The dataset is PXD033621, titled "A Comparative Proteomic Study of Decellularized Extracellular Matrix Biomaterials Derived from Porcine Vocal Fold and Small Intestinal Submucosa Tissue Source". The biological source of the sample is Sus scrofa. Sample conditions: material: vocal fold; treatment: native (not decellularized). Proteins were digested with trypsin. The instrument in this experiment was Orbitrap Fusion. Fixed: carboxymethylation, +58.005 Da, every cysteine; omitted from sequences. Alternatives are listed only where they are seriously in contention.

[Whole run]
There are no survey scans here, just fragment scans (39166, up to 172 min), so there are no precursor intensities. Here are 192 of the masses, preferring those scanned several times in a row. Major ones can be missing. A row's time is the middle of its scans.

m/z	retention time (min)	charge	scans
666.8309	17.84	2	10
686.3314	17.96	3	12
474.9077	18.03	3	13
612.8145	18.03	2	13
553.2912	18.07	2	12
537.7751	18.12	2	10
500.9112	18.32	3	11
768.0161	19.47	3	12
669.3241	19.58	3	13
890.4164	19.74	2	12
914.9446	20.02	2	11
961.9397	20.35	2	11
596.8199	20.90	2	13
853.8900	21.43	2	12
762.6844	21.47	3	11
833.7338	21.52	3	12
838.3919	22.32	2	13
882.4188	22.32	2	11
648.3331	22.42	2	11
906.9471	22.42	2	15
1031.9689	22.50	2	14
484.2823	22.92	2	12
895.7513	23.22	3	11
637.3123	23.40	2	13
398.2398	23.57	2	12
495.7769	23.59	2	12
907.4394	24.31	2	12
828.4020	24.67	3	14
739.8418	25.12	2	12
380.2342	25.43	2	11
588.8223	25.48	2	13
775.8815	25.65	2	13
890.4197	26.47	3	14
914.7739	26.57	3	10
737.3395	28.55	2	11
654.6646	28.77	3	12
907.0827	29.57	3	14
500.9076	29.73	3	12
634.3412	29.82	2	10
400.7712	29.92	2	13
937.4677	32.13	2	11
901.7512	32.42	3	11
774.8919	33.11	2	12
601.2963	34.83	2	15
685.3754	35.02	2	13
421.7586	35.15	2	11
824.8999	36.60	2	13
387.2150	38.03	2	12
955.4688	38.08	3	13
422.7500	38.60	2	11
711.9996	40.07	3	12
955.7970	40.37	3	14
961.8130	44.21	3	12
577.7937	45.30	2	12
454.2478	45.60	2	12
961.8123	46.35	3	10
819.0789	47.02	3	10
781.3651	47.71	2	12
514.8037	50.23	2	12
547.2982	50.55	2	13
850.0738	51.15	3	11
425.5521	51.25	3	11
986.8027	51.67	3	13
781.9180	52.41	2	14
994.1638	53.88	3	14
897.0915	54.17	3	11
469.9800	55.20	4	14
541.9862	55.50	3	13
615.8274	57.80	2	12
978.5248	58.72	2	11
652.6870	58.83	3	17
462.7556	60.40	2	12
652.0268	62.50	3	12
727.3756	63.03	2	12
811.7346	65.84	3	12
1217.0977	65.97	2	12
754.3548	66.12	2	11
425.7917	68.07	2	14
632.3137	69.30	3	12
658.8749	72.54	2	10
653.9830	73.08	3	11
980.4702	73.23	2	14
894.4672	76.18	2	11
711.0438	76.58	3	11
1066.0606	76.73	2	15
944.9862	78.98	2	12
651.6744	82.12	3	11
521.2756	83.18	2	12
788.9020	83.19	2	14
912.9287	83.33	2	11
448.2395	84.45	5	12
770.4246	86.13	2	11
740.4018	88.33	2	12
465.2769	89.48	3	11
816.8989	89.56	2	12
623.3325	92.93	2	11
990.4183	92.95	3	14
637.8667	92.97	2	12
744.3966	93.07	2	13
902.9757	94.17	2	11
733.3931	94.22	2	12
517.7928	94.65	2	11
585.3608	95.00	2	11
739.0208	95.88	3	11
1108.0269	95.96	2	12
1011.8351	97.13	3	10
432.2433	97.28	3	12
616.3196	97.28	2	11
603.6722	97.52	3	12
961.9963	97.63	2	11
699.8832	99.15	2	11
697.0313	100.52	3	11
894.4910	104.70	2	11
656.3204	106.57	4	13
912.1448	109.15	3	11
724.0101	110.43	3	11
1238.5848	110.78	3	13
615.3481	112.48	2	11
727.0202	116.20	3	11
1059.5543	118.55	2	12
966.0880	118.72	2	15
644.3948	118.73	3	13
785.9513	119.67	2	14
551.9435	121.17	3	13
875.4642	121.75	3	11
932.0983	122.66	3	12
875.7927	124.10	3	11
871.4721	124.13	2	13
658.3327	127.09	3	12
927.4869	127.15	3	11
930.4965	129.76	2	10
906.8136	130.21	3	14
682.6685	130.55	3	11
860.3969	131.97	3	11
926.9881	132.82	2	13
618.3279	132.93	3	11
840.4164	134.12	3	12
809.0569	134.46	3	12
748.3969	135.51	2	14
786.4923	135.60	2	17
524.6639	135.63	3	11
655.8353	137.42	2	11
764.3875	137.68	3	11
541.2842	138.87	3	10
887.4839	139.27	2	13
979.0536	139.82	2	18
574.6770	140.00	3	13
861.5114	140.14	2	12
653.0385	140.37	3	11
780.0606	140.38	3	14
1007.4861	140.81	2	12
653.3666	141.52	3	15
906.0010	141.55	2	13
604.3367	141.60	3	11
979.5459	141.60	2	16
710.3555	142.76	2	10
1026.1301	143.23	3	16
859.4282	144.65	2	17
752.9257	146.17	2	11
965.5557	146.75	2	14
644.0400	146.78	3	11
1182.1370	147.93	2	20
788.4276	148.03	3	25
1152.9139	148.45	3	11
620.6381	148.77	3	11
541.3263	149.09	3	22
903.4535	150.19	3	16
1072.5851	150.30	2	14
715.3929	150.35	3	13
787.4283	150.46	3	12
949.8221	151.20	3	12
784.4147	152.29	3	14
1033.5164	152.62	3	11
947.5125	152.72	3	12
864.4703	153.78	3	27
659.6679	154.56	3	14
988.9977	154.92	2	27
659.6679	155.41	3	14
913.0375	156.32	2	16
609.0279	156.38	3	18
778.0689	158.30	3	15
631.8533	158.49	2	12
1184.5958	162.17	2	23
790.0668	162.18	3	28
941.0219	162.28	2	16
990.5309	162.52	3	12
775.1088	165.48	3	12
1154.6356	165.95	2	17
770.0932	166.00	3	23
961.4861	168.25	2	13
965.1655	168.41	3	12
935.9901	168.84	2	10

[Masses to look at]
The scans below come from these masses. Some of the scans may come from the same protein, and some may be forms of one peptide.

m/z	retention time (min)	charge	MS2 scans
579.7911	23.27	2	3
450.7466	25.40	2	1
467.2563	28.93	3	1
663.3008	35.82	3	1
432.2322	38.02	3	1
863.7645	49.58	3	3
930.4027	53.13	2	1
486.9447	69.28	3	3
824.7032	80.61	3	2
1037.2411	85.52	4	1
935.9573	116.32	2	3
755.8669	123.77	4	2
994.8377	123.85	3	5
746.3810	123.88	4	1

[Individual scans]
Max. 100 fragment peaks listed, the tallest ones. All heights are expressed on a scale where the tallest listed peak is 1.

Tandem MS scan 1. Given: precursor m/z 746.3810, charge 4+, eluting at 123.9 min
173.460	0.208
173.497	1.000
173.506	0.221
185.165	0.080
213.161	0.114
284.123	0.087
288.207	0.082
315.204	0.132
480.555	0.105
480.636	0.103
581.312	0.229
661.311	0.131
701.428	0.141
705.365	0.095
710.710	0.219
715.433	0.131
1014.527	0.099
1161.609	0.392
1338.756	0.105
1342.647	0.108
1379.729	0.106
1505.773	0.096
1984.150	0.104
Peaks accounted for: 315.204 -> y(3) +PAK; 715.433 -> y(7); 1161.609 -> y(11); 581.312 -> y(11)++; 1379.729 -> y(13) +FA; 213.161 -> b(2) +LV; 185.165 -> a(2); 284.123 -> internal APD
Potential peptides:
#1 LVIANALTEDEGDYVFAPDAYSVTLPAK: low, 60%
Source protein: Myosin-binding protein C, slow-type (MYBPC1, A0A4X1T308), if the peptide is right

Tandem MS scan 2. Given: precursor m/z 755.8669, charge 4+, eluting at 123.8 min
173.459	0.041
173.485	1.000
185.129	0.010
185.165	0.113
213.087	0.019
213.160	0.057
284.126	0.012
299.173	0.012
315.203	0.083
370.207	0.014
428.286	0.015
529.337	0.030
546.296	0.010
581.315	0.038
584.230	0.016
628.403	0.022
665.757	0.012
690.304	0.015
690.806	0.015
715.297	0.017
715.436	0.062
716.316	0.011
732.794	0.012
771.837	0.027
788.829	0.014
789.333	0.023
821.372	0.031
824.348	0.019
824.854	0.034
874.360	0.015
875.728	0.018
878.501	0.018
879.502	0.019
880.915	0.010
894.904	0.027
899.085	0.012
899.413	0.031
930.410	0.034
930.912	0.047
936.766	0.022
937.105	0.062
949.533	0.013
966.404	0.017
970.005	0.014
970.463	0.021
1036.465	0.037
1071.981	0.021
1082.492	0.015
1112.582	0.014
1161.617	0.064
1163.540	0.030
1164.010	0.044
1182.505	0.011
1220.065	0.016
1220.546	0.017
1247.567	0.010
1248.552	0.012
Peaks accounted for: 315.203 -> y(3) +PAK; 428.286 -> y(4) +L; 529.337 -> y(5) +T; 628.403 -> y(6) +V; 715.436 -> y(7) +S; 878.501 -> y(8) +Y; 949.533 -> y(9) +A; 1161.617 -> y(11) +PD; 581.315 -> y(11)++; 1220.065 -> y(22)++; 213.160 -> b(2) +LV; 185.165 -> a(2); 284.126 -> internal APD; 299.173 -> internal IAN; 370.207 -> internal IANA; 879.502 -> y(8) 13C
Potential peptides:
#1 LVIANALTEDEGDYVFAPDAYSVTLPAK with a calcium ion in place of two protons (+37.947 Da); the site is not settled: low, 40%
Source protein: Myosin-binding protein C, slow-type (MYBPC1, A0A4X1T308), if the peptide is right

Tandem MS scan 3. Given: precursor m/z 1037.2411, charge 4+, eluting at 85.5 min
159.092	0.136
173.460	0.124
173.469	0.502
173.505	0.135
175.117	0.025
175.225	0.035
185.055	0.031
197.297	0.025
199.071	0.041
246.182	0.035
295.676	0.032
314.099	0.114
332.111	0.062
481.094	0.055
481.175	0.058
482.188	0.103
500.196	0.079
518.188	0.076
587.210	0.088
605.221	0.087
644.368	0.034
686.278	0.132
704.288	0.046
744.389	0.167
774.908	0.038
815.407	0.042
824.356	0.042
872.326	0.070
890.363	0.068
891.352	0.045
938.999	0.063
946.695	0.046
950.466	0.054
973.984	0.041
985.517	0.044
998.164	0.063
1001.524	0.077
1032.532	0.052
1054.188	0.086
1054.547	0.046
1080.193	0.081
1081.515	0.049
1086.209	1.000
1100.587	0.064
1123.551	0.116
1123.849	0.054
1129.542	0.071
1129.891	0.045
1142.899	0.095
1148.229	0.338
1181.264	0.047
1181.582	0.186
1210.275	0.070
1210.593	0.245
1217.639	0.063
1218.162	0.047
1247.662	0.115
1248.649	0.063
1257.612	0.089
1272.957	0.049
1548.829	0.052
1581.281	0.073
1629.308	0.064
Peaks accounted for: 246.182 -> y(2) +VK; 744.389 -> y(7); 1001.524 -> y(9) +EK; 1100.587 -> y(10) +V; 1247.662 -> y(11) +F; 1548.829 -> y(14) +STL; 774.908 -> y(14)++; 938.999 -> y(17)++ +SQL; 1086.209 -> y(30)+++; 1148.229 -> y(32)+++ +GE; 1181.264 -> y(33)+++ +V; 1210.275 -> y(34)+++ +S; 332.111 -> b(3) +DSE; 518.188 -> b(4) +W; 605.221 -> b(5) +S; 704.288 -> b(6) +V; 890.363 -> b(8) +GE; 185.055 -> b(2)-H2O; 314.099 -> b(3)-H2O; 587.210 -> b(5)-H2O; 686.278 -> b(6)-H2O; 872.326 -> b(8)-H2O; 159.092 -> imm W
Potential peptides:
#1 DSEWSVGEPPAGEEQDKQNAN[+0.9840]SQLSTLFVEKPQSGEVK: low, 45%
#2 DSEWSVGEPPAGEEQDKQN[+0.9840]ANSQLSTLFVEKPQSGEVK: very low, 35%
Too few site-determining ions to place the modification firmly.
Source protein: Myosin-binding protein C, slow-type (MYBPC1, A0A4X1T308), if the peptide is right

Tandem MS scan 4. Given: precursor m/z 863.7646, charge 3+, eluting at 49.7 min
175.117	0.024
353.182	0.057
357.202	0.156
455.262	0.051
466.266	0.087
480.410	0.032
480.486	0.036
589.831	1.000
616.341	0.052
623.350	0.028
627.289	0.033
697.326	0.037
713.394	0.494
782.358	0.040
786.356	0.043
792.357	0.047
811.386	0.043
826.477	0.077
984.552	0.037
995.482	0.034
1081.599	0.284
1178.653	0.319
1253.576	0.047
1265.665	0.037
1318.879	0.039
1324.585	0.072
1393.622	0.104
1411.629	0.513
Peaks accounted for: 175.117 -> y(1) +R; 616.341 -> y(6); 713.394 -> y(7) +P; 357.202 -> y(7)++; 826.477 -> y(8) +L; 984.552 -> y(10) +SA; 1081.599 -> y(11) +P; 1178.653 -> y(12) +P; 589.831 -> y(12)++; 1265.665 -> y(13) +S; 455.262 -> b(5); 623.350 -> b(7) +PA; 995.482 -> b(10) +QDE; 1253.576 -> b(12) +EE; 627.289 -> b(12)++; 1324.585 -> b(13) +A; 1411.629 -> b(14) +S; 1393.622 -> b(14)-H2O; 697.326 -> b(14)-H2O++; 353.182 -> internal ASPP; 466.266 -> internal PPSAL
Potential peptides:
#1 KPGTAPAQDEEEASPPSALPPGLSSR: high, 90%
Source protein: Myosin-binding protein C, slow-type (MYBPC1, A0A4X1T308)

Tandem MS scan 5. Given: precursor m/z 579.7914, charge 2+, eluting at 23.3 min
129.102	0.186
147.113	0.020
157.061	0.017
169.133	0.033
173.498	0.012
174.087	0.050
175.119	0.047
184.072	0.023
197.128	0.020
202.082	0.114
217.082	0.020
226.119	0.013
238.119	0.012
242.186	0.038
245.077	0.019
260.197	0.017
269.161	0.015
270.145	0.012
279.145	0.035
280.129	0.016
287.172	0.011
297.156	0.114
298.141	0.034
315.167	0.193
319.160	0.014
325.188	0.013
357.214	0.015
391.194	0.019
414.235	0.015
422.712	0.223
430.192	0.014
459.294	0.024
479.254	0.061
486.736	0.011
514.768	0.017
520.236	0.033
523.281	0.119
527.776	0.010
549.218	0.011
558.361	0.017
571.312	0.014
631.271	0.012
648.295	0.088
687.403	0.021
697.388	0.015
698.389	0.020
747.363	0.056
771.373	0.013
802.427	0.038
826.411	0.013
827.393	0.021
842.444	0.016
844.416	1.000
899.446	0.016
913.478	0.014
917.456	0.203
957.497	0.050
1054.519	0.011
Peaks accounted for: 175.119 -> y(1) +R; 391.194 -> y(3) +TD; 520.236 -> y(4) +E; 648.295 -> y(5) +Q; 747.363 -> y(6) +V; 844.416 -> y(7) +P; 422.712 -> y(7)++; 957.497 -> y(8) +L; 479.254 -> y(8)++; 202.082 -> b(2) +NS; 315.167 -> b(3) +L; 631.271 -> y(5)-NH3; 826.411 -> y(7)-H2O; 827.393 -> y(7)-NH3; 184.072 -> b(2)-H2O; 297.156 -> b(3)-H2O; 298.141 -> b(3)-NH3; 174.087 -> a(2); 287.172 -> a(3); 169.133 -> internal PV-CO; 197.128 -> internal PV; 217.082 -> internal TD; 325.188 -> internal PVQ
Potential peptides:
#1 NSLPVQETDR: very high, 99%
Source protein: Myosin-binding protein C, slow-type (MYBPC1, A0A4X1T308)
Another precursor seems to contribute: LKDDEVAQLK, 2+, precursor 579.82. Ions: 147.113 -> y(1); 242.186 -> b(2); 260.197 -> y(2); 357.214 -> b(3); 459.294 -> y(4); 558.361 -> y(5); 687.403 -> y(6); 802.427 -> y(7); 899.446 -> b(8); 917.456 -> y(8)

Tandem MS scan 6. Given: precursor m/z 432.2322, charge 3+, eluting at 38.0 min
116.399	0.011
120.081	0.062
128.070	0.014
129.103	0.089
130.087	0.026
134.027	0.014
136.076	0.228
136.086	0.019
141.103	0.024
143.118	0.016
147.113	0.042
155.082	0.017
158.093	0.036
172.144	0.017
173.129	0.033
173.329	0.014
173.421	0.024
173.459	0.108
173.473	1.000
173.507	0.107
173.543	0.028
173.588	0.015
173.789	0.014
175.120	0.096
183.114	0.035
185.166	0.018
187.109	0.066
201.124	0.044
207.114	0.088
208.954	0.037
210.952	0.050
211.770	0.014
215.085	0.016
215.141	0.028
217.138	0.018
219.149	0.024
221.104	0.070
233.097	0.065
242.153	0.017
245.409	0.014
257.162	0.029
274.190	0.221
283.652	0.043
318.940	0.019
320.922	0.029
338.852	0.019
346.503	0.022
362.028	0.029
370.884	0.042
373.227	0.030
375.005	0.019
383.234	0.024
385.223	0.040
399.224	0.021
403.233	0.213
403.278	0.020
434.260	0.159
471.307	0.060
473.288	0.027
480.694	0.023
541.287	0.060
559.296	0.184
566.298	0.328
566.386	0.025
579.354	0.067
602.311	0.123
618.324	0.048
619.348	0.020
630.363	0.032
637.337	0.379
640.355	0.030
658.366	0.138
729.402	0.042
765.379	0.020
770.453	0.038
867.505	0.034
Peaks accounted for: 175.120 -> y(1) +R; 274.190 -> y(2) +V; 403.233 -> y(3) +E; 566.298 -> y(4) +Y; 283.652 -> y(4)++; 637.337 -> y(5) +A; 373.227 -> b(3) +KMI; 559.296 -> b(5) +EG; 658.366 -> b(6) +V; 729.402 -> b(7) +A; 158.093 -> y(1)-NH3; 257.162 -> y(2)-NH3; 385.223 -> y(3)-H2O; 541.287 -> b(5)-H2O; 640.355 -> b(6)-H2O; 399.224 -> internal IEGV; 136.076 -> imm Y
Potential peptides:
#1 KMIEGVAYEVR: very high, 99%
Source protein: Myosin-binding protein C, slow-type (MYBPC1, A0A4X1T308)

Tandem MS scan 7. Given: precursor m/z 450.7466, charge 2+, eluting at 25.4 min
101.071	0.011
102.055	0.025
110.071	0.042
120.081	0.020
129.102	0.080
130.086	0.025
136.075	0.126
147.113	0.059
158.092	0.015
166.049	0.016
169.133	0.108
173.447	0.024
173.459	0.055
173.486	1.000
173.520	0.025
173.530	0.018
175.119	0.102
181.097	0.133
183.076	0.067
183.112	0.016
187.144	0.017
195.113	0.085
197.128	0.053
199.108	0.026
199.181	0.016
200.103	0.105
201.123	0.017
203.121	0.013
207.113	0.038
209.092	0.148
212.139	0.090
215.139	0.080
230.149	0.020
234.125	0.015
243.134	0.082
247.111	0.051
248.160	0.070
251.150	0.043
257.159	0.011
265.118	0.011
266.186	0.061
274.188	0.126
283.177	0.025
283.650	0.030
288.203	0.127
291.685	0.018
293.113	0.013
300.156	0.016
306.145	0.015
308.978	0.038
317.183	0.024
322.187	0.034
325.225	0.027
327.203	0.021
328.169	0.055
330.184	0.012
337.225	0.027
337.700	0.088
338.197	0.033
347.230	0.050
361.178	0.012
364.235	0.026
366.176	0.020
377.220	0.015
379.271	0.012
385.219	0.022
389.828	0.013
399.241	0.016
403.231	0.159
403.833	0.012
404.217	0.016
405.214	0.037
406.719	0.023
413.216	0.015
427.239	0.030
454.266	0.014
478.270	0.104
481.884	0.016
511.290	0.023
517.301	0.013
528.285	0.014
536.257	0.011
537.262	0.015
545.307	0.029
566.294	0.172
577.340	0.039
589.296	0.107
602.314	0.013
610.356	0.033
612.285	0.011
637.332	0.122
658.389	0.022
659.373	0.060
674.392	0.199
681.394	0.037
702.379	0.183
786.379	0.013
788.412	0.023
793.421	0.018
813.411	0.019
Peaks accounted for: 147.113 -> y(1) +K; 248.160 -> y(2) +T; 347.230 -> y(3) +V; 478.270 -> y(4) +M; 577.340 -> y(5) +V; 674.392 -> y(6) +P; 337.700 -> y(6)++; 129.102 -> y(1)-H2O; 130.086 -> y(1)-NH3; 230.149 -> y(2)-H2O; 377.220 -> y(7)-H2O++; 209.092 -> b(2)-H2O; 306.145 -> b(3)-H2O; 405.214 -> b(4)-H2O; 536.257 -> b(5)-H2O; 102.055 -> a(1); 199.108 -> a(2)
Potential peptides:
#1 EPPVMVTK: very high, 99%
Source protein: Myosin-binding protein C, slow-type (MYBPC1, A0A4X1T308)
Another precursor seems to contribute: LEAALGEAK, 2+, precursor 451.25. Ions: 243.134 -> b(2); 404.217 -> y(4); 517.301 -> y(5); 659.373 -> y(7); 788.412 -> y(8)

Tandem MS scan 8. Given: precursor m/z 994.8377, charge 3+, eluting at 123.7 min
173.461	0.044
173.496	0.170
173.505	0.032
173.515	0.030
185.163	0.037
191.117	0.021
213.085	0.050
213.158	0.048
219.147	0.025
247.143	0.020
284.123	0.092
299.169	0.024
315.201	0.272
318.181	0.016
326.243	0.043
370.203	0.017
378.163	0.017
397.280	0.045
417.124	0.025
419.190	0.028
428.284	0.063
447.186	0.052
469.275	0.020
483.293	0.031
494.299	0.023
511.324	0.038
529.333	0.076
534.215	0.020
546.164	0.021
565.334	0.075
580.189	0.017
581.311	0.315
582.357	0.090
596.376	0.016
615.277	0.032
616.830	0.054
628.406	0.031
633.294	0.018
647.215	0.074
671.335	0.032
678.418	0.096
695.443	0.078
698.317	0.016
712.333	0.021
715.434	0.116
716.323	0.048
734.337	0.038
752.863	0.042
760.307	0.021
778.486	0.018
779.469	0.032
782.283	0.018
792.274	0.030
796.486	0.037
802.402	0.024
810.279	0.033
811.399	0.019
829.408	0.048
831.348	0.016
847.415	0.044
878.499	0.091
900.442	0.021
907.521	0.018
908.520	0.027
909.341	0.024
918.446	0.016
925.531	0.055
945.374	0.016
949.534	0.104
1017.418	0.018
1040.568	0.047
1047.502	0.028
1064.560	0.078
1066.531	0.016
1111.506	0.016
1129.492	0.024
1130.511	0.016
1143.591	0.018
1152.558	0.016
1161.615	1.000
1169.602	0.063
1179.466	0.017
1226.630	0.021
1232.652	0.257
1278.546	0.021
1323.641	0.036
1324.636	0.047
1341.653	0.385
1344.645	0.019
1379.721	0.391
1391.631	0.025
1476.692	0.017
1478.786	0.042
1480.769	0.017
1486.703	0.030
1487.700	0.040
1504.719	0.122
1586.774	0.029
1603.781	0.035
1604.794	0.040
Peaks accounted for: 315.201 -> y(3) +PAK; 428.284 -> y(4) +L; 529.333 -> y(5) +T; 628.406 -> y(6) +V; 715.434 -> y(7) +S; 878.499 -> y(8) +Y; 949.534 -> y(9) +A; 1064.560 -> y(10) +D; 1161.615 -> y(11) +P; 581.311 -> y(11)++; 1232.652 -> y(12) +A; 616.830 -> y(12)++; 1379.721 -> y(13) +F; 1478.786 -> y(14) +V; 213.158 -> b(2) +LV; 326.243 -> b(3) +I; 397.280 -> b(4) +A; 511.324 -> b(5) +N; 582.357 -> b(6) +A; 695.443 -> b(7) +L; 796.486 -> b(8) +T; 925.531 -> b(9) +E; 1040.568 -> b(10) +D; 1169.602 -> b(11) +E; 1226.630 -> b(12) +G; 1341.653 -> b(13) +D; 1504.719 -> b(14) +Y; 1603.781 -> b(15) +V; 1143.591 -> y(11)-H2O; 494.299 -> b(5)-NH3; 565.334 -> b(6)-NH3; 678.418 -> b(7)-NH3; 778.486 -> b(8)-H2O; 779.469 -> b(8)-NH3; 907.521 -> b(9)-H2O; 1323.641 -> b(13)-H2O; 1324.636 -> b(13)-NH3; 1486.703 -> b(14)-H2O; 1487.700 -> b(14)-NH3; 185.163 -> a(2); 213.085 -> internal PD; 219.147 -> internal VF-CO; 247.143 -> internal VF; 284.123 -> internal APD; 299.169 -> internal IAN; 318.181 -> internal VFA; 378.163 -> internal DYV; 417.124 -> internal DEGD; 447.186 -> internal PDAY; 534.215 -> internal PDAYS; 1604.794 -> b(15) 13C
Potential peptides:
#1 LVIANALTEDEGDYVFAPDAYSVTLPAK: very high, 99%
Source protein: Myosin-binding protein C, slow-type (MYBPC1, A0A4X1T308)

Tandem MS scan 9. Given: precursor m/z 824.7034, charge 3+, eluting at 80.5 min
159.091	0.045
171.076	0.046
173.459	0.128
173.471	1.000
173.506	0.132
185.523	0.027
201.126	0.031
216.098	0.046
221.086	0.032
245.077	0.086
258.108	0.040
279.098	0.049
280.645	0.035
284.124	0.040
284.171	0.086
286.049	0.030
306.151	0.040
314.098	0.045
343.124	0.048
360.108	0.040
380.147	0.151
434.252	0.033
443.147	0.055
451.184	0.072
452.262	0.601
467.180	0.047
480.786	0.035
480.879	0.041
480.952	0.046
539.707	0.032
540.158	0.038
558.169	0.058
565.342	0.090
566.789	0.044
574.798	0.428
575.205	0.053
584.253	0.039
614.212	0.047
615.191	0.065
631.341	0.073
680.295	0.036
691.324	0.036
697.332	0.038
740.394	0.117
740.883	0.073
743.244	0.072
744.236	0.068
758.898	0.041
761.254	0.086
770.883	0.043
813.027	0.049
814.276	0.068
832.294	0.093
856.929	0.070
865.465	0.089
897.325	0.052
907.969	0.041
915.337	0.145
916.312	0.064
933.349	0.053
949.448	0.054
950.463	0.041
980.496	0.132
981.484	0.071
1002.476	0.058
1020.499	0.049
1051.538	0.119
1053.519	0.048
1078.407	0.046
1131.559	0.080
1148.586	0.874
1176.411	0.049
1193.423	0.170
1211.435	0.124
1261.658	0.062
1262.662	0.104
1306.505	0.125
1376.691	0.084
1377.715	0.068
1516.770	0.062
Peaks accounted for: 284.171 -> y(2) +HK; 452.262 -> y(4) +PA; 565.342 -> y(5) +L; 865.465 -> y(7) +NW; 980.496 -> y(8) +D; 1051.538 -> y(9) +A; 1148.586 -> y(10) +P; 574.798 -> y(10)++; 1261.658 -> y(11) +L; 631.341 -> y(11)++; 1376.691 -> y(12) +D; 949.448 -> y(17)++; 216.098 -> b(2) +QS; 575.205 -> b(5) +DEN[+0.9840]; 761.254 -> b(7) +GE; 832.294 -> b(8) +A; 933.349 -> b(9) +T; 1211.435 -> b(11) +YD; 434.252 -> y(4)-H2O; 1131.559 -> y(10)-NH3; 314.098 -> b(3)-NH3; 443.147 -> b(4)-NH3; 558.169 -> b(5)-NH3; 614.212 -> b(6)-H2O; 615.191 -> b(6)-NH3; 743.244 -> b(7)-H2O; 744.236 -> b(7)-NH3; 814.276 -> b(8)-H2O; 915.337 -> b(9)-H2O; 916.312 -> b(9)-NH3; 1078.407 -> b(10)-H2O; 1193.423 -> b(11)-H2O; 1306.505 -> b(12)-H2O; 245.077 -> internal DE; 258.108 -> internal GEA; 279.098 -> internal YD; 284.124 -> internal PAD; 380.147 -> internal TYD; 451.184 -> internal ATYD; 697.332 -> internal PADNWL; 159.091 -> imm W
Potential peptides:
#1 QSDEN[+0.9840]GEATYDLPADNWLPAHK: high, 90%
Source protein: Myosin-binding protein C, slow-type (MYBPC1, A0A4X1T308)

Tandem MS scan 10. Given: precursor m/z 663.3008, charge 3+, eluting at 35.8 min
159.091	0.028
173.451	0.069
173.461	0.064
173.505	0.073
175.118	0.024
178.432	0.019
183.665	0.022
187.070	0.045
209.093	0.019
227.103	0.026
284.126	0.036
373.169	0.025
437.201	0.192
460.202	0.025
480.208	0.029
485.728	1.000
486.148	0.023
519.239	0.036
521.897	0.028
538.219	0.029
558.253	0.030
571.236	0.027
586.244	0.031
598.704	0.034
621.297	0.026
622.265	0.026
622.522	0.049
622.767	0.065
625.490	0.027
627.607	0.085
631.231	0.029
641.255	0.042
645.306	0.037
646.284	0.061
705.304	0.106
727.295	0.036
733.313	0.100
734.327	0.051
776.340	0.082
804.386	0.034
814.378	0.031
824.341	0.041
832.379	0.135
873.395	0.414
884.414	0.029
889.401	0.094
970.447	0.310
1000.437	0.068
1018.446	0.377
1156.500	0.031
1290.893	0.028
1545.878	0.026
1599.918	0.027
Peaks accounted for: 519.239 -> y(4); 705.304 -> y(6) +GE; 776.340 -> y(7) +A; 873.395 -> y(8) +P; 437.201 -> y(8)++; 970.447 -> y(9) +P; 485.728 -> y(9)++; 1156.500 -> y(11) +GE; 460.202 -> b(4); 646.284 -> b(5) +W; 733.313 -> b(6) +S; 832.379 -> b(7) +V; 889.401 -> b(8) +G; 1018.446 -> b(9) +E; 558.253 -> b(10)++ +P; 373.169 -> y(3)-NH3; 227.103 -> b(2)-NH3; 814.378 -> b(7)-H2O; 1000.437 -> b(9)-H2O; 804.386 -> a(7); 187.070 -> internal GE; 284.126 -> internal GEP; 159.091 -> imm W
Potential peptides:
#1 KDSEWSVGEPPAGEEQDK: very high, 99%
Source protein: Myosin-binding protein C, slow-type (MYBPC1, A0A4X1T308)

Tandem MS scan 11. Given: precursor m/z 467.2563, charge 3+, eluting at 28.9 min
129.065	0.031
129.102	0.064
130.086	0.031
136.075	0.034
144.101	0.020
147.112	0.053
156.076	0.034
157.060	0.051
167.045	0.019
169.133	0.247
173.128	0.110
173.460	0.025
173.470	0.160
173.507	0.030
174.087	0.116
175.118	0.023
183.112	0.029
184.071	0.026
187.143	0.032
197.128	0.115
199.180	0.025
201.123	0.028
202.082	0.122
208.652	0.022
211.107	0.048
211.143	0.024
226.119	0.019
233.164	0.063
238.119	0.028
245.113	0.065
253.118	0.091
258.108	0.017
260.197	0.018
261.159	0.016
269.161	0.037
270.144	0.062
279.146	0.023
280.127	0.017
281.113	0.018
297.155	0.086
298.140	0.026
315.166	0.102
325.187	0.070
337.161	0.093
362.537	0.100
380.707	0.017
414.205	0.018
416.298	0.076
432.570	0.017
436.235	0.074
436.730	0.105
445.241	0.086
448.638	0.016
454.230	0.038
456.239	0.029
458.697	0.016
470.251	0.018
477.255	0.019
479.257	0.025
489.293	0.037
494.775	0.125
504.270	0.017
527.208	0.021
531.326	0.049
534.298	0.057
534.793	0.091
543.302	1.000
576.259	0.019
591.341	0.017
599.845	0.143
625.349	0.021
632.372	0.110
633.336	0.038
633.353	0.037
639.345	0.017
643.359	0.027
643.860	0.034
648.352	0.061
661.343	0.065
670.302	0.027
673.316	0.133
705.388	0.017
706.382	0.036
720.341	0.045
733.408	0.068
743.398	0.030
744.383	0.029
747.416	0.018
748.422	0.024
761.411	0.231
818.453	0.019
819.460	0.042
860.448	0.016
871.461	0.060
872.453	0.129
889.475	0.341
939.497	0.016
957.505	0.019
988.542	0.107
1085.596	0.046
Compared with scan 5, this peptide measures about 241.18 Da heavier. The peaks in common include that scan's b(2) and b(3). Moved by the same mass: scan 5's y(1) to 416.298 (y(3) here), y(3) to 632.372 (y(5) here), y(4) to 761.411 (y(6) here), y(5) to 889.475 (y(7) here), y(6) to 988.542 (y(8) here).
Peaks accounted for: 147.112 -> y(1) +K; 260.197 -> y(2) +L; 416.298 -> y(3) +R; 208.652 -> y(3)++; 531.326 -> y(4) +D; 632.372 -> y(5) +T; 761.411 -> y(6) +E; 889.475 -> y(7) +Q; 445.241 -> y(7)++; 988.542 -> y(8) +V; 494.775 -> y(8)++; 1085.596 -> y(9) +P; 543.302 -> y(9)++; 362.537 -> y(9)+++; 599.845 -> y(10)++ +L; 643.359 -> y(11)++ +S; 202.082 -> b(2) +NS; 315.166 -> b(3) +L; 639.345 -> b(6) +PVQ; 129.102 -> y(1)-H2O; 130.086 -> y(1)-NH3; 743.398 -> y(6)-H2O; 744.383 -> y(6)-NH3; 871.461 -> y(7)-H2O; 872.453 -> y(7)-NH3; 436.235 -> y(7)-H2O++; 436.730 -> y(7)-NH3++; 534.298 -> y(9)-H2O++; 534.793 -> y(9)-NH3++; 184.071 -> b(2)-H2O; 297.155 -> b(3)-H2O; 298.140 -> b(3)-NH3; 174.087 -> a(2); 169.133 -> internal PV-CO; 173.128 -> internal SL-CO; 183.112 -> internal SL-H2O; 197.128 -> internal PV; 201.123 -> internal SL; 211.143 -> internal LP; 258.108 -> internal QE; 325.187 -> internal PVQ; 454.230 -> internal PVQE; 670.302 -> internal PVQETD; 643.860 -> y(11)++ 13C
Potential peptides:
#1 NSLPVQETDRLK: very high, 99%
Source protein: Myosin-binding protein C, slow-type (MYBPC1, A0A4X1T308)

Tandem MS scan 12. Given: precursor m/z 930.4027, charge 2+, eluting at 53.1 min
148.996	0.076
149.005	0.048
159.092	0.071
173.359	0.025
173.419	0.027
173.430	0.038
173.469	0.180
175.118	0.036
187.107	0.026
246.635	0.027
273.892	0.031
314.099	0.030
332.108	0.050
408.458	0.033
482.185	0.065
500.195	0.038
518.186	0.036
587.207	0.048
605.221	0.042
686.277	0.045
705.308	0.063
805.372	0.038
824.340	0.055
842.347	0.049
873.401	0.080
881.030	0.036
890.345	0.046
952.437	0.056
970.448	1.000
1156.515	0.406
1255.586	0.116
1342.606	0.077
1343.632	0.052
Compared with scan 10, this peptide measures about 128.09 Da lighter. Shared peaks include that scan's y(6), y(8), y(9) and y(11). Shifted by that mass: scan 10's b(4) to 332.108 (b(3) here), b(5) to 518.186 (b(4) here), b(6) to 605.221 (b(5) here), b(9) to 890.345 (b(8) here).
Peaks accounted for: 705.308 -> y(6); 873.401 -> y(8) +PA; 970.448 -> y(9) +P; 1156.515 -> y(11) +GE; 1255.586 -> y(12) +V; 1342.606 -> y(13) +S; 332.108 -> b(3) +DSE; 518.186 -> b(4) +W; 605.221 -> b(5) +S; 890.345 -> b(8) +VGE; 952.437 -> y(9)-H2O; 314.099 -> b(3)-H2O; 587.207 -> b(5)-H2O; 686.277 -> b(6)-H2O; 187.107 -> internal SV; 159.092 -> imm W
Potential peptides:
#1 DSEWSVGEPPAGEEQDK: high, 90%
Source protein: Myosin-binding protein C, slow-type (MYBPC1, A0A4X1T308)

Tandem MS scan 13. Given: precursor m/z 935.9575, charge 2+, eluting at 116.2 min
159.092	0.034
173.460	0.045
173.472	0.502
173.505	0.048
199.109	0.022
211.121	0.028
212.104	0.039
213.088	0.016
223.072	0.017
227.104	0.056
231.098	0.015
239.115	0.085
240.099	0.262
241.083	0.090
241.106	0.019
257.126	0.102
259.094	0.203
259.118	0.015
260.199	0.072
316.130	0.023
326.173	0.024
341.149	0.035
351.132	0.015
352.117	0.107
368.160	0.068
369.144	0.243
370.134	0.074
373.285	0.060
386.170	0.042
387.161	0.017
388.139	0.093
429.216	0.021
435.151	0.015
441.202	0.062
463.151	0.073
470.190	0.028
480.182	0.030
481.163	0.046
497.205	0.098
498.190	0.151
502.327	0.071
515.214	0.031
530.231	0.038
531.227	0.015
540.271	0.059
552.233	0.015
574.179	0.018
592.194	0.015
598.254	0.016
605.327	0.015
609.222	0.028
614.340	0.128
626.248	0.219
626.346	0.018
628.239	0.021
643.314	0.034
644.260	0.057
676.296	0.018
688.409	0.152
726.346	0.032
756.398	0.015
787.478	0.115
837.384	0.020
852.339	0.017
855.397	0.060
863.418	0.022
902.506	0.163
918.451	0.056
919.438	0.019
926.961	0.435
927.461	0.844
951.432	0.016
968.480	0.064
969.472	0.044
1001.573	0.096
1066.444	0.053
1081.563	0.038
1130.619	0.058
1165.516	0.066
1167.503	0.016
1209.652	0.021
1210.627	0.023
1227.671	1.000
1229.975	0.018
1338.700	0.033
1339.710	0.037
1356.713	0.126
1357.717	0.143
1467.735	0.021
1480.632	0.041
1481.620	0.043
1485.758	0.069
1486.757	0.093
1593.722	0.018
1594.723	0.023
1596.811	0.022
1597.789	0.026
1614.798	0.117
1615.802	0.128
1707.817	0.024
Peaks accounted for: 260.199 -> y(2) +LK; 373.285 -> y(3) +L; 502.327 -> y(4) +E; 688.409 -> y(5) +W; 787.478 -> y(6) +V; 902.506 -> y(7) +D; 1001.573 -> y(8) +V; 1130.619 -> y(9) +E; 1227.671 -> y(10) +P; 614.340 -> y(10)++; 1356.713 -> y(11) +E; 1485.758 -> y(12) +E; 1614.798 -> y(13) +E; 257.126 -> b(2) +QQ; 386.170 -> b(3) +E; 515.214 -> b(4) +E; 644.260 -> b(5) +E; 1209.652 -> y(10)-H2O; 1338.700 -> y(11)-H2O; 1597.789 -> y(13)-NH3; 863.418 -> y(14)-NH3++; 239.115 -> b(2)-H2O; 240.099 -> b(2)-NH3; 368.160 -> b(3)-H2O; 369.144 -> b(3)-NH3; 497.205 -> b(4)-H2O; 498.190 -> b(4)-NH3; 626.248 -> b(5)-H2O; 852.339 -> b(7)-H2O; 1066.444 -> b(9)-H2O; 1165.516 -> b(10)-H2O; 1480.632 -> b(12)-H2O; 1481.620 -> b(12)-NH3; 1593.722 -> b(13)-H2O; 926.961 -> p-H2O++; 199.109 -> internal EP-CO; 227.104 -> internal EP; 231.098 -> internal EE-CO; 241.083 -> internal EE-H2O; 259.094 -> internal EE; 316.130 -> internal WE; 326.173 -> internal PEV; 388.139 -> internal EEE; 429.216 -> internal WEL; 441.202 -> internal PEVD; 530.231 -> internal DVWE; 540.271 -> internal PEVDV; 159.092 -> imm W; 927.461 -> p-H2O++ 13C; 1339.710 -> y(11)-H2O 13C; 1357.717 -> y(11) 13C; 1486.757 -> y(12) 13C; 1594.723 -> b(13)-H2O 13C; 1615.802 -> y(13) 13C
Potential peptides:
#1 QQEEEPEVDVWELLK: very high, 99%
Source protein: Myosin-binding protein C, slow-type (MYBPC1, A0A4X1T308)

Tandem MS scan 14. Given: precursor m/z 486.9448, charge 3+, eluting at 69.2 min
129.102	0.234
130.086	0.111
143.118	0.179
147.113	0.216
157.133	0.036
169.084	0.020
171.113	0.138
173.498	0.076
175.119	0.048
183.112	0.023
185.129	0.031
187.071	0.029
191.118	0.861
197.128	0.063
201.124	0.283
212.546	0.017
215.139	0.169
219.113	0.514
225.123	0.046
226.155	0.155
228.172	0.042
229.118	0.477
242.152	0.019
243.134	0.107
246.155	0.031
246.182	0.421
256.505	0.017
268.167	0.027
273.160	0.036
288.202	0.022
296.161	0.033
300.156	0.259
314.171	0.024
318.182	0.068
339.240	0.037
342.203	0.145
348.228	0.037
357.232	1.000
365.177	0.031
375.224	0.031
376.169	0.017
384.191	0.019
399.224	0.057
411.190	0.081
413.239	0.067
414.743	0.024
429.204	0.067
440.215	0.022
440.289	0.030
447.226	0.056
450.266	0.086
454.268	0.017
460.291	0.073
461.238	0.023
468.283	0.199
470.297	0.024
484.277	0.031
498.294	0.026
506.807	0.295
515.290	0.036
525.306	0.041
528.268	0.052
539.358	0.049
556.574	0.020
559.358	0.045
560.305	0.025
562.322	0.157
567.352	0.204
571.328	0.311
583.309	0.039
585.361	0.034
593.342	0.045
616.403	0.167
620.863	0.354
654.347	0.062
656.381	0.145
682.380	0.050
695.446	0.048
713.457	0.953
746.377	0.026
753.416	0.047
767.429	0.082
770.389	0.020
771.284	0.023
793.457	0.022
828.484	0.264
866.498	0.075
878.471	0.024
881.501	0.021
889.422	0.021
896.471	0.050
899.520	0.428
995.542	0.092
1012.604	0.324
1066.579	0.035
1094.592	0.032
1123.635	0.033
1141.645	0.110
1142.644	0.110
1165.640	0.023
Peaks accounted for: 147.113 -> y(1) +K; 246.182 -> y(2) +V; 375.224 -> y(3) +E; 616.403 -> y(5) +KL; 713.457 -> y(6) +P; 357.232 -> y(6)++; 828.484 -> y(7) +D; 414.743 -> y(7)++; 899.520 -> y(8) +A; 450.266 -> y(8)++; 1012.604 -> y(9) +L; 506.807 -> y(9)++; 1141.645 -> y(10) +E; 571.328 -> y(10)++; 620.863 -> y(11)++ +V; 656.381 -> y(12)++ +A; 219.113 -> b(2) +FA; 318.182 -> b(3) +V; 447.226 -> b(4) +E; 560.305 -> b(5) +L; 746.377 -> b(7) +AD; 129.102 -> y(1)-H2O; 130.086 -> y(1)-NH3; 228.172 -> y(2)-H2O; 470.297 -> y(4)-H2O; 695.446 -> y(6)-H2O; 348.228 -> y(6)-H2O++; 498.294 -> y(9)-NH3++; 1123.635 -> y(10)-H2O; 562.322 -> y(10)-H2O++; 191.118 -> a(2); 143.118 -> internal AV-CO; 157.133 -> internal LA-CO; 171.113 -> internal AV; 185.129 -> internal LA; 187.071 -> internal AD; 201.124 -> internal VE-CO; 215.139 -> internal EL-CO; 225.123 -> internal EL-H2O; 226.155 -> internal PK; 229.118 -> internal VE; 243.134 -> internal EL; 296.161 -> internal ELA-H2O; 300.156 -> internal AVE; 314.171 -> internal ELA; 339.240 -> internal PKL; 342.203 -> internal VEL; 413.239 -> internal AVEL; 454.268 -> internal DPKL; 468.283 -> internal PKLE; 567.352 -> internal PKLEV; 1142.644 -> y(10) 13C
Potential peptides:
#1 FAVELADPKLEVK: very high, 99%
Source protein: Myosin-binding protein C, slow-type (MYBPC1, A0A4X1T308)

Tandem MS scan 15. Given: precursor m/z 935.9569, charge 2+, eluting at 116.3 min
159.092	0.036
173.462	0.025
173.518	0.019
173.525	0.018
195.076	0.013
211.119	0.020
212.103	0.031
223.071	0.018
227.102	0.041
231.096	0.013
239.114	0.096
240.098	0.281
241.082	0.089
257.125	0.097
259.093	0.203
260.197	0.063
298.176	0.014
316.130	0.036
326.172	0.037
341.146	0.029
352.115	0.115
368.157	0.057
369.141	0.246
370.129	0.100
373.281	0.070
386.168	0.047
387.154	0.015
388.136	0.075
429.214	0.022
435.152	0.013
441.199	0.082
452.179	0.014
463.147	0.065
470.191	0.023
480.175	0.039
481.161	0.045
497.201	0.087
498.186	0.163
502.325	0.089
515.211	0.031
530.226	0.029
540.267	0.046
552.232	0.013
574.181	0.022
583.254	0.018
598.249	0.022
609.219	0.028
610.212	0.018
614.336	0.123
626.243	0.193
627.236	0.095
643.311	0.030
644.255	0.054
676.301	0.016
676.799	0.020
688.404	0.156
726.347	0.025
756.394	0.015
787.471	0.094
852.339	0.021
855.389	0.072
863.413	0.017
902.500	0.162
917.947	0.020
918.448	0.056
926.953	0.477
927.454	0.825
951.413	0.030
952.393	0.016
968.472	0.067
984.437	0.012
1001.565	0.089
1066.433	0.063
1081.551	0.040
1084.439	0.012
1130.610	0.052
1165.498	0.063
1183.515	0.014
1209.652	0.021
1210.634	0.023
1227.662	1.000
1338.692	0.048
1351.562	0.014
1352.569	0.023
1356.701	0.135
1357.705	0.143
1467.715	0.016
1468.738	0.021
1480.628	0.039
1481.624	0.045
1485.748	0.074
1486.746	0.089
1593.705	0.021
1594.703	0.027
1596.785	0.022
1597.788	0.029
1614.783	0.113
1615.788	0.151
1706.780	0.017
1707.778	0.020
The same precursor as scan 13 and at about the same time. Shared peaks include that scan's y(7), y(8), y(9), y(10), y(10)++, y(11), y(12) and y(13).
Peaks accounted for: 260.197 -> y(2) +LK; 373.281 -> y(3) +L; 502.325 -> y(4) +E; 688.404 -> y(5) +W; 787.471 -> y(6) +V; 902.500 -> y(7) +D; 1001.565 -> y(8) +V; 1130.610 -> y(9) +E; 1227.662 -> y(10) +P; 614.336 -> y(10)++; 1356.701 -> y(11) +E; 1485.748 -> y(12) +E; 1614.783 -> y(13) +E; 257.125 -> b(2) +QQ; 386.168 -> b(3) +E; 515.211 -> b(4) +E; 644.255 -> b(5) +E; 1084.439 -> b(9); 1183.515 -> b(10) +V; 1209.652 -> y(10)-H2O; 1210.634 -> y(10)-NH3; 1338.692 -> y(11)-H2O; 1596.785 -> y(13)-H2O; 863.413 -> y(14)-NH3++; 239.114 -> b(2)-H2O; 240.098 -> b(2)-NH3; 368.157 -> b(3)-H2O; 369.141 -> b(3)-NH3; 497.201 -> b(4)-H2O; 498.186 -> b(4)-NH3; 626.243 -> b(5)-H2O; 852.339 -> b(7)-H2O; 951.413 -> b(8)-H2O; 952.393 -> b(8)-NH3; 1066.433 -> b(9)-H2O; 1165.498 -> b(10)-H2O; 1352.569 -> b(11)-NH3; 1480.628 -> b(12)-H2O; 1593.705 -> b(13)-H2O; 1594.703 -> b(13)-NH3; 1706.780 -> b(14)-H2O; 1707.778 -> b(14)-NH3; 926.953 -> p-H2O++; 927.454 -> p-NH3++; 227.102 -> internal EP; 231.096 -> internal EE-CO; 241.082 -> internal EE-H2O; 259.093 -> internal EE; 316.130 -> internal WE; 326.172 -> internal PEV; 387.154 -> internal QEE; 388.136 -> internal EEE; 429.214 -> internal WEL; 441.199 -> internal PEVD; 530.226 -> internal DVWE; 540.267 -> internal PEVDV; 726.347 -> internal PEVDVW; 159.092 -> imm W; 1357.705 -> y(11) 13C; 1481.624 -> b(12)-H2O 13C; 1486.746 -> y(12) 13C; 1597.788 -> y(13)-H2O 13C; 1615.788 -> y(13) 13C
Potential peptides:
#1 QQEEEPEVDVWELLK: very high, 99%
Source protein: Myosin-binding protein C, slow-type (MYBPC1, A0A4X1T308)

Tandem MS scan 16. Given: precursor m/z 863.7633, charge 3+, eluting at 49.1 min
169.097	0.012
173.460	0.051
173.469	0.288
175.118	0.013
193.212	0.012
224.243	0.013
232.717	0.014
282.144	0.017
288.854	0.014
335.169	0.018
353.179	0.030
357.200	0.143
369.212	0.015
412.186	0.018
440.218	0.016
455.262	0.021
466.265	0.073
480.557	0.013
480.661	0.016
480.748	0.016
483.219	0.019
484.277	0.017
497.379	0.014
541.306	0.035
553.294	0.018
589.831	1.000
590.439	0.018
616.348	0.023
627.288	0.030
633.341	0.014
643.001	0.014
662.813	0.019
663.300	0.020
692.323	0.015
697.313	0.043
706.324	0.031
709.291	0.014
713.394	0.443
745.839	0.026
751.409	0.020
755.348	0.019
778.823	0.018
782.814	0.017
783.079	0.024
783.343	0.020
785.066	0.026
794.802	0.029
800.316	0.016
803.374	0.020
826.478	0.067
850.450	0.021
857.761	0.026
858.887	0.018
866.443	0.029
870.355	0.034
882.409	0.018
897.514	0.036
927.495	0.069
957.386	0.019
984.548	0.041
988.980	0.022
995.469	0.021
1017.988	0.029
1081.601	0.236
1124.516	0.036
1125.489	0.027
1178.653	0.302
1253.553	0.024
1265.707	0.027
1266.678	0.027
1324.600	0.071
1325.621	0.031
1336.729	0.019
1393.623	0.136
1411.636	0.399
The same precursor as scan 4. Recurring here: that scan's y(6), y(7), y(7)++, y(8), y(10), y(11), y(12) and y(12)++.
Peaks accounted for: 175.118 -> y(1) +R; 616.348 -> y(6); 713.394 -> y(7) +P; 357.200 -> y(7)++; 826.478 -> y(8) +L; 897.514 -> y(9) +A; 984.548 -> y(10) +S; 1081.601 -> y(11) +P; 541.306 -> y(11)++; 1178.653 -> y(12) +P; 589.831 -> y(12)++; 633.341 -> y(13)++ +S; 1336.729 -> y(14) +A; 455.262 -> b(5); 751.409 -> b(8) +PAQ; 866.443 -> b(9) +D; 1124.516 -> b(11) +EE; 1253.553 -> b(12) +E; 627.288 -> b(12)++; 1324.600 -> b(13) +A; 1411.636 -> b(14) +S; 706.324 -> b(14)++; 803.374 -> b(16)++ +PP; 882.409 -> b(18)++ +SA; 1393.623 -> b(14)-H2O; 697.313 -> b(14)-H2O++; 745.839 -> b(15)-H2O++; 857.761 -> p-H2O+++; 169.097 -> internal AP; 282.144 -> internal SPP; 369.212 -> internal PSAL; 412.186 -> internal PAQD; 466.265 -> internal PPSAL
Potential peptides:
#1 KPGTAPAQDEEEASPPSALPPGLSSR: very high, 98%
Source protein: Myosin-binding protein C, slow-type (MYBPC1, A0A4X1T308)

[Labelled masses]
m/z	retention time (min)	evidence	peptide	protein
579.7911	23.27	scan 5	NSLPVQETDR	MYBPC1
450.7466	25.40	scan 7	EPPVMVTK	MYBPC1
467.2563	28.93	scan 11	NSLPVQETDRLK	MYBPC1
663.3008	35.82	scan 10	KDSEWSVGEPPAGEEQDK	MYBPC1
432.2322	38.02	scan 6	KMIEGVAYEVR	MYBPC1
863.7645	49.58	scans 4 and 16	KPGTAPAQDEEEASPPSALPPGLSSR	MYBPC1
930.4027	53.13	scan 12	DSEWSVGEPPAGEEQDK	MYBPC1
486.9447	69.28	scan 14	FAVELADPKLEVK	MYBPC1
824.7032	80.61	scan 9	QSDEN[+0.9840]GEATYDLPADNWLPAHK	MYBPC1
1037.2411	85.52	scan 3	DSEWSVGEPPAGEEQDKQNAN[+0.9840]SQLSTLFVEKPQSGEVK (only a guess)	MYBPC1, if the peptide is right
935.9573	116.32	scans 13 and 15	QQEEEPEVDVWELLK	MYBPC1
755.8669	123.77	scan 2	LVIANALTEDEGDYVFAPDAYSVTLPAK with a calcium ion in place of two protons (+37.947 Da) (unlocalised) (only a guess)	MYBPC1, if the peptide is right
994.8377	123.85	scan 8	LVIANALTEDEGDYVFAPDAYSVTLPAK	MYBPC1
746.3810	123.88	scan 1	LVIANALTEDEGDYVFAPDAYSVTLPAK (uncertain)	MYBPC1, if the peptide is right

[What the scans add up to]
- Scans 4, 5, 6, 7, 8, 9, 10, 11, 12, 13, 14, 15 and 16: 11 peptides of Myosin-binding protein C, slow-type (MYBPC1, A0A4X1T308). These scans cover residues 77-102, 107-124, 276-290, 347-359, 414-421, 542-553, 563-590, 758-768 and 841-862 of its 1233 residues. Scans 1, 2 and 3 may belong here too.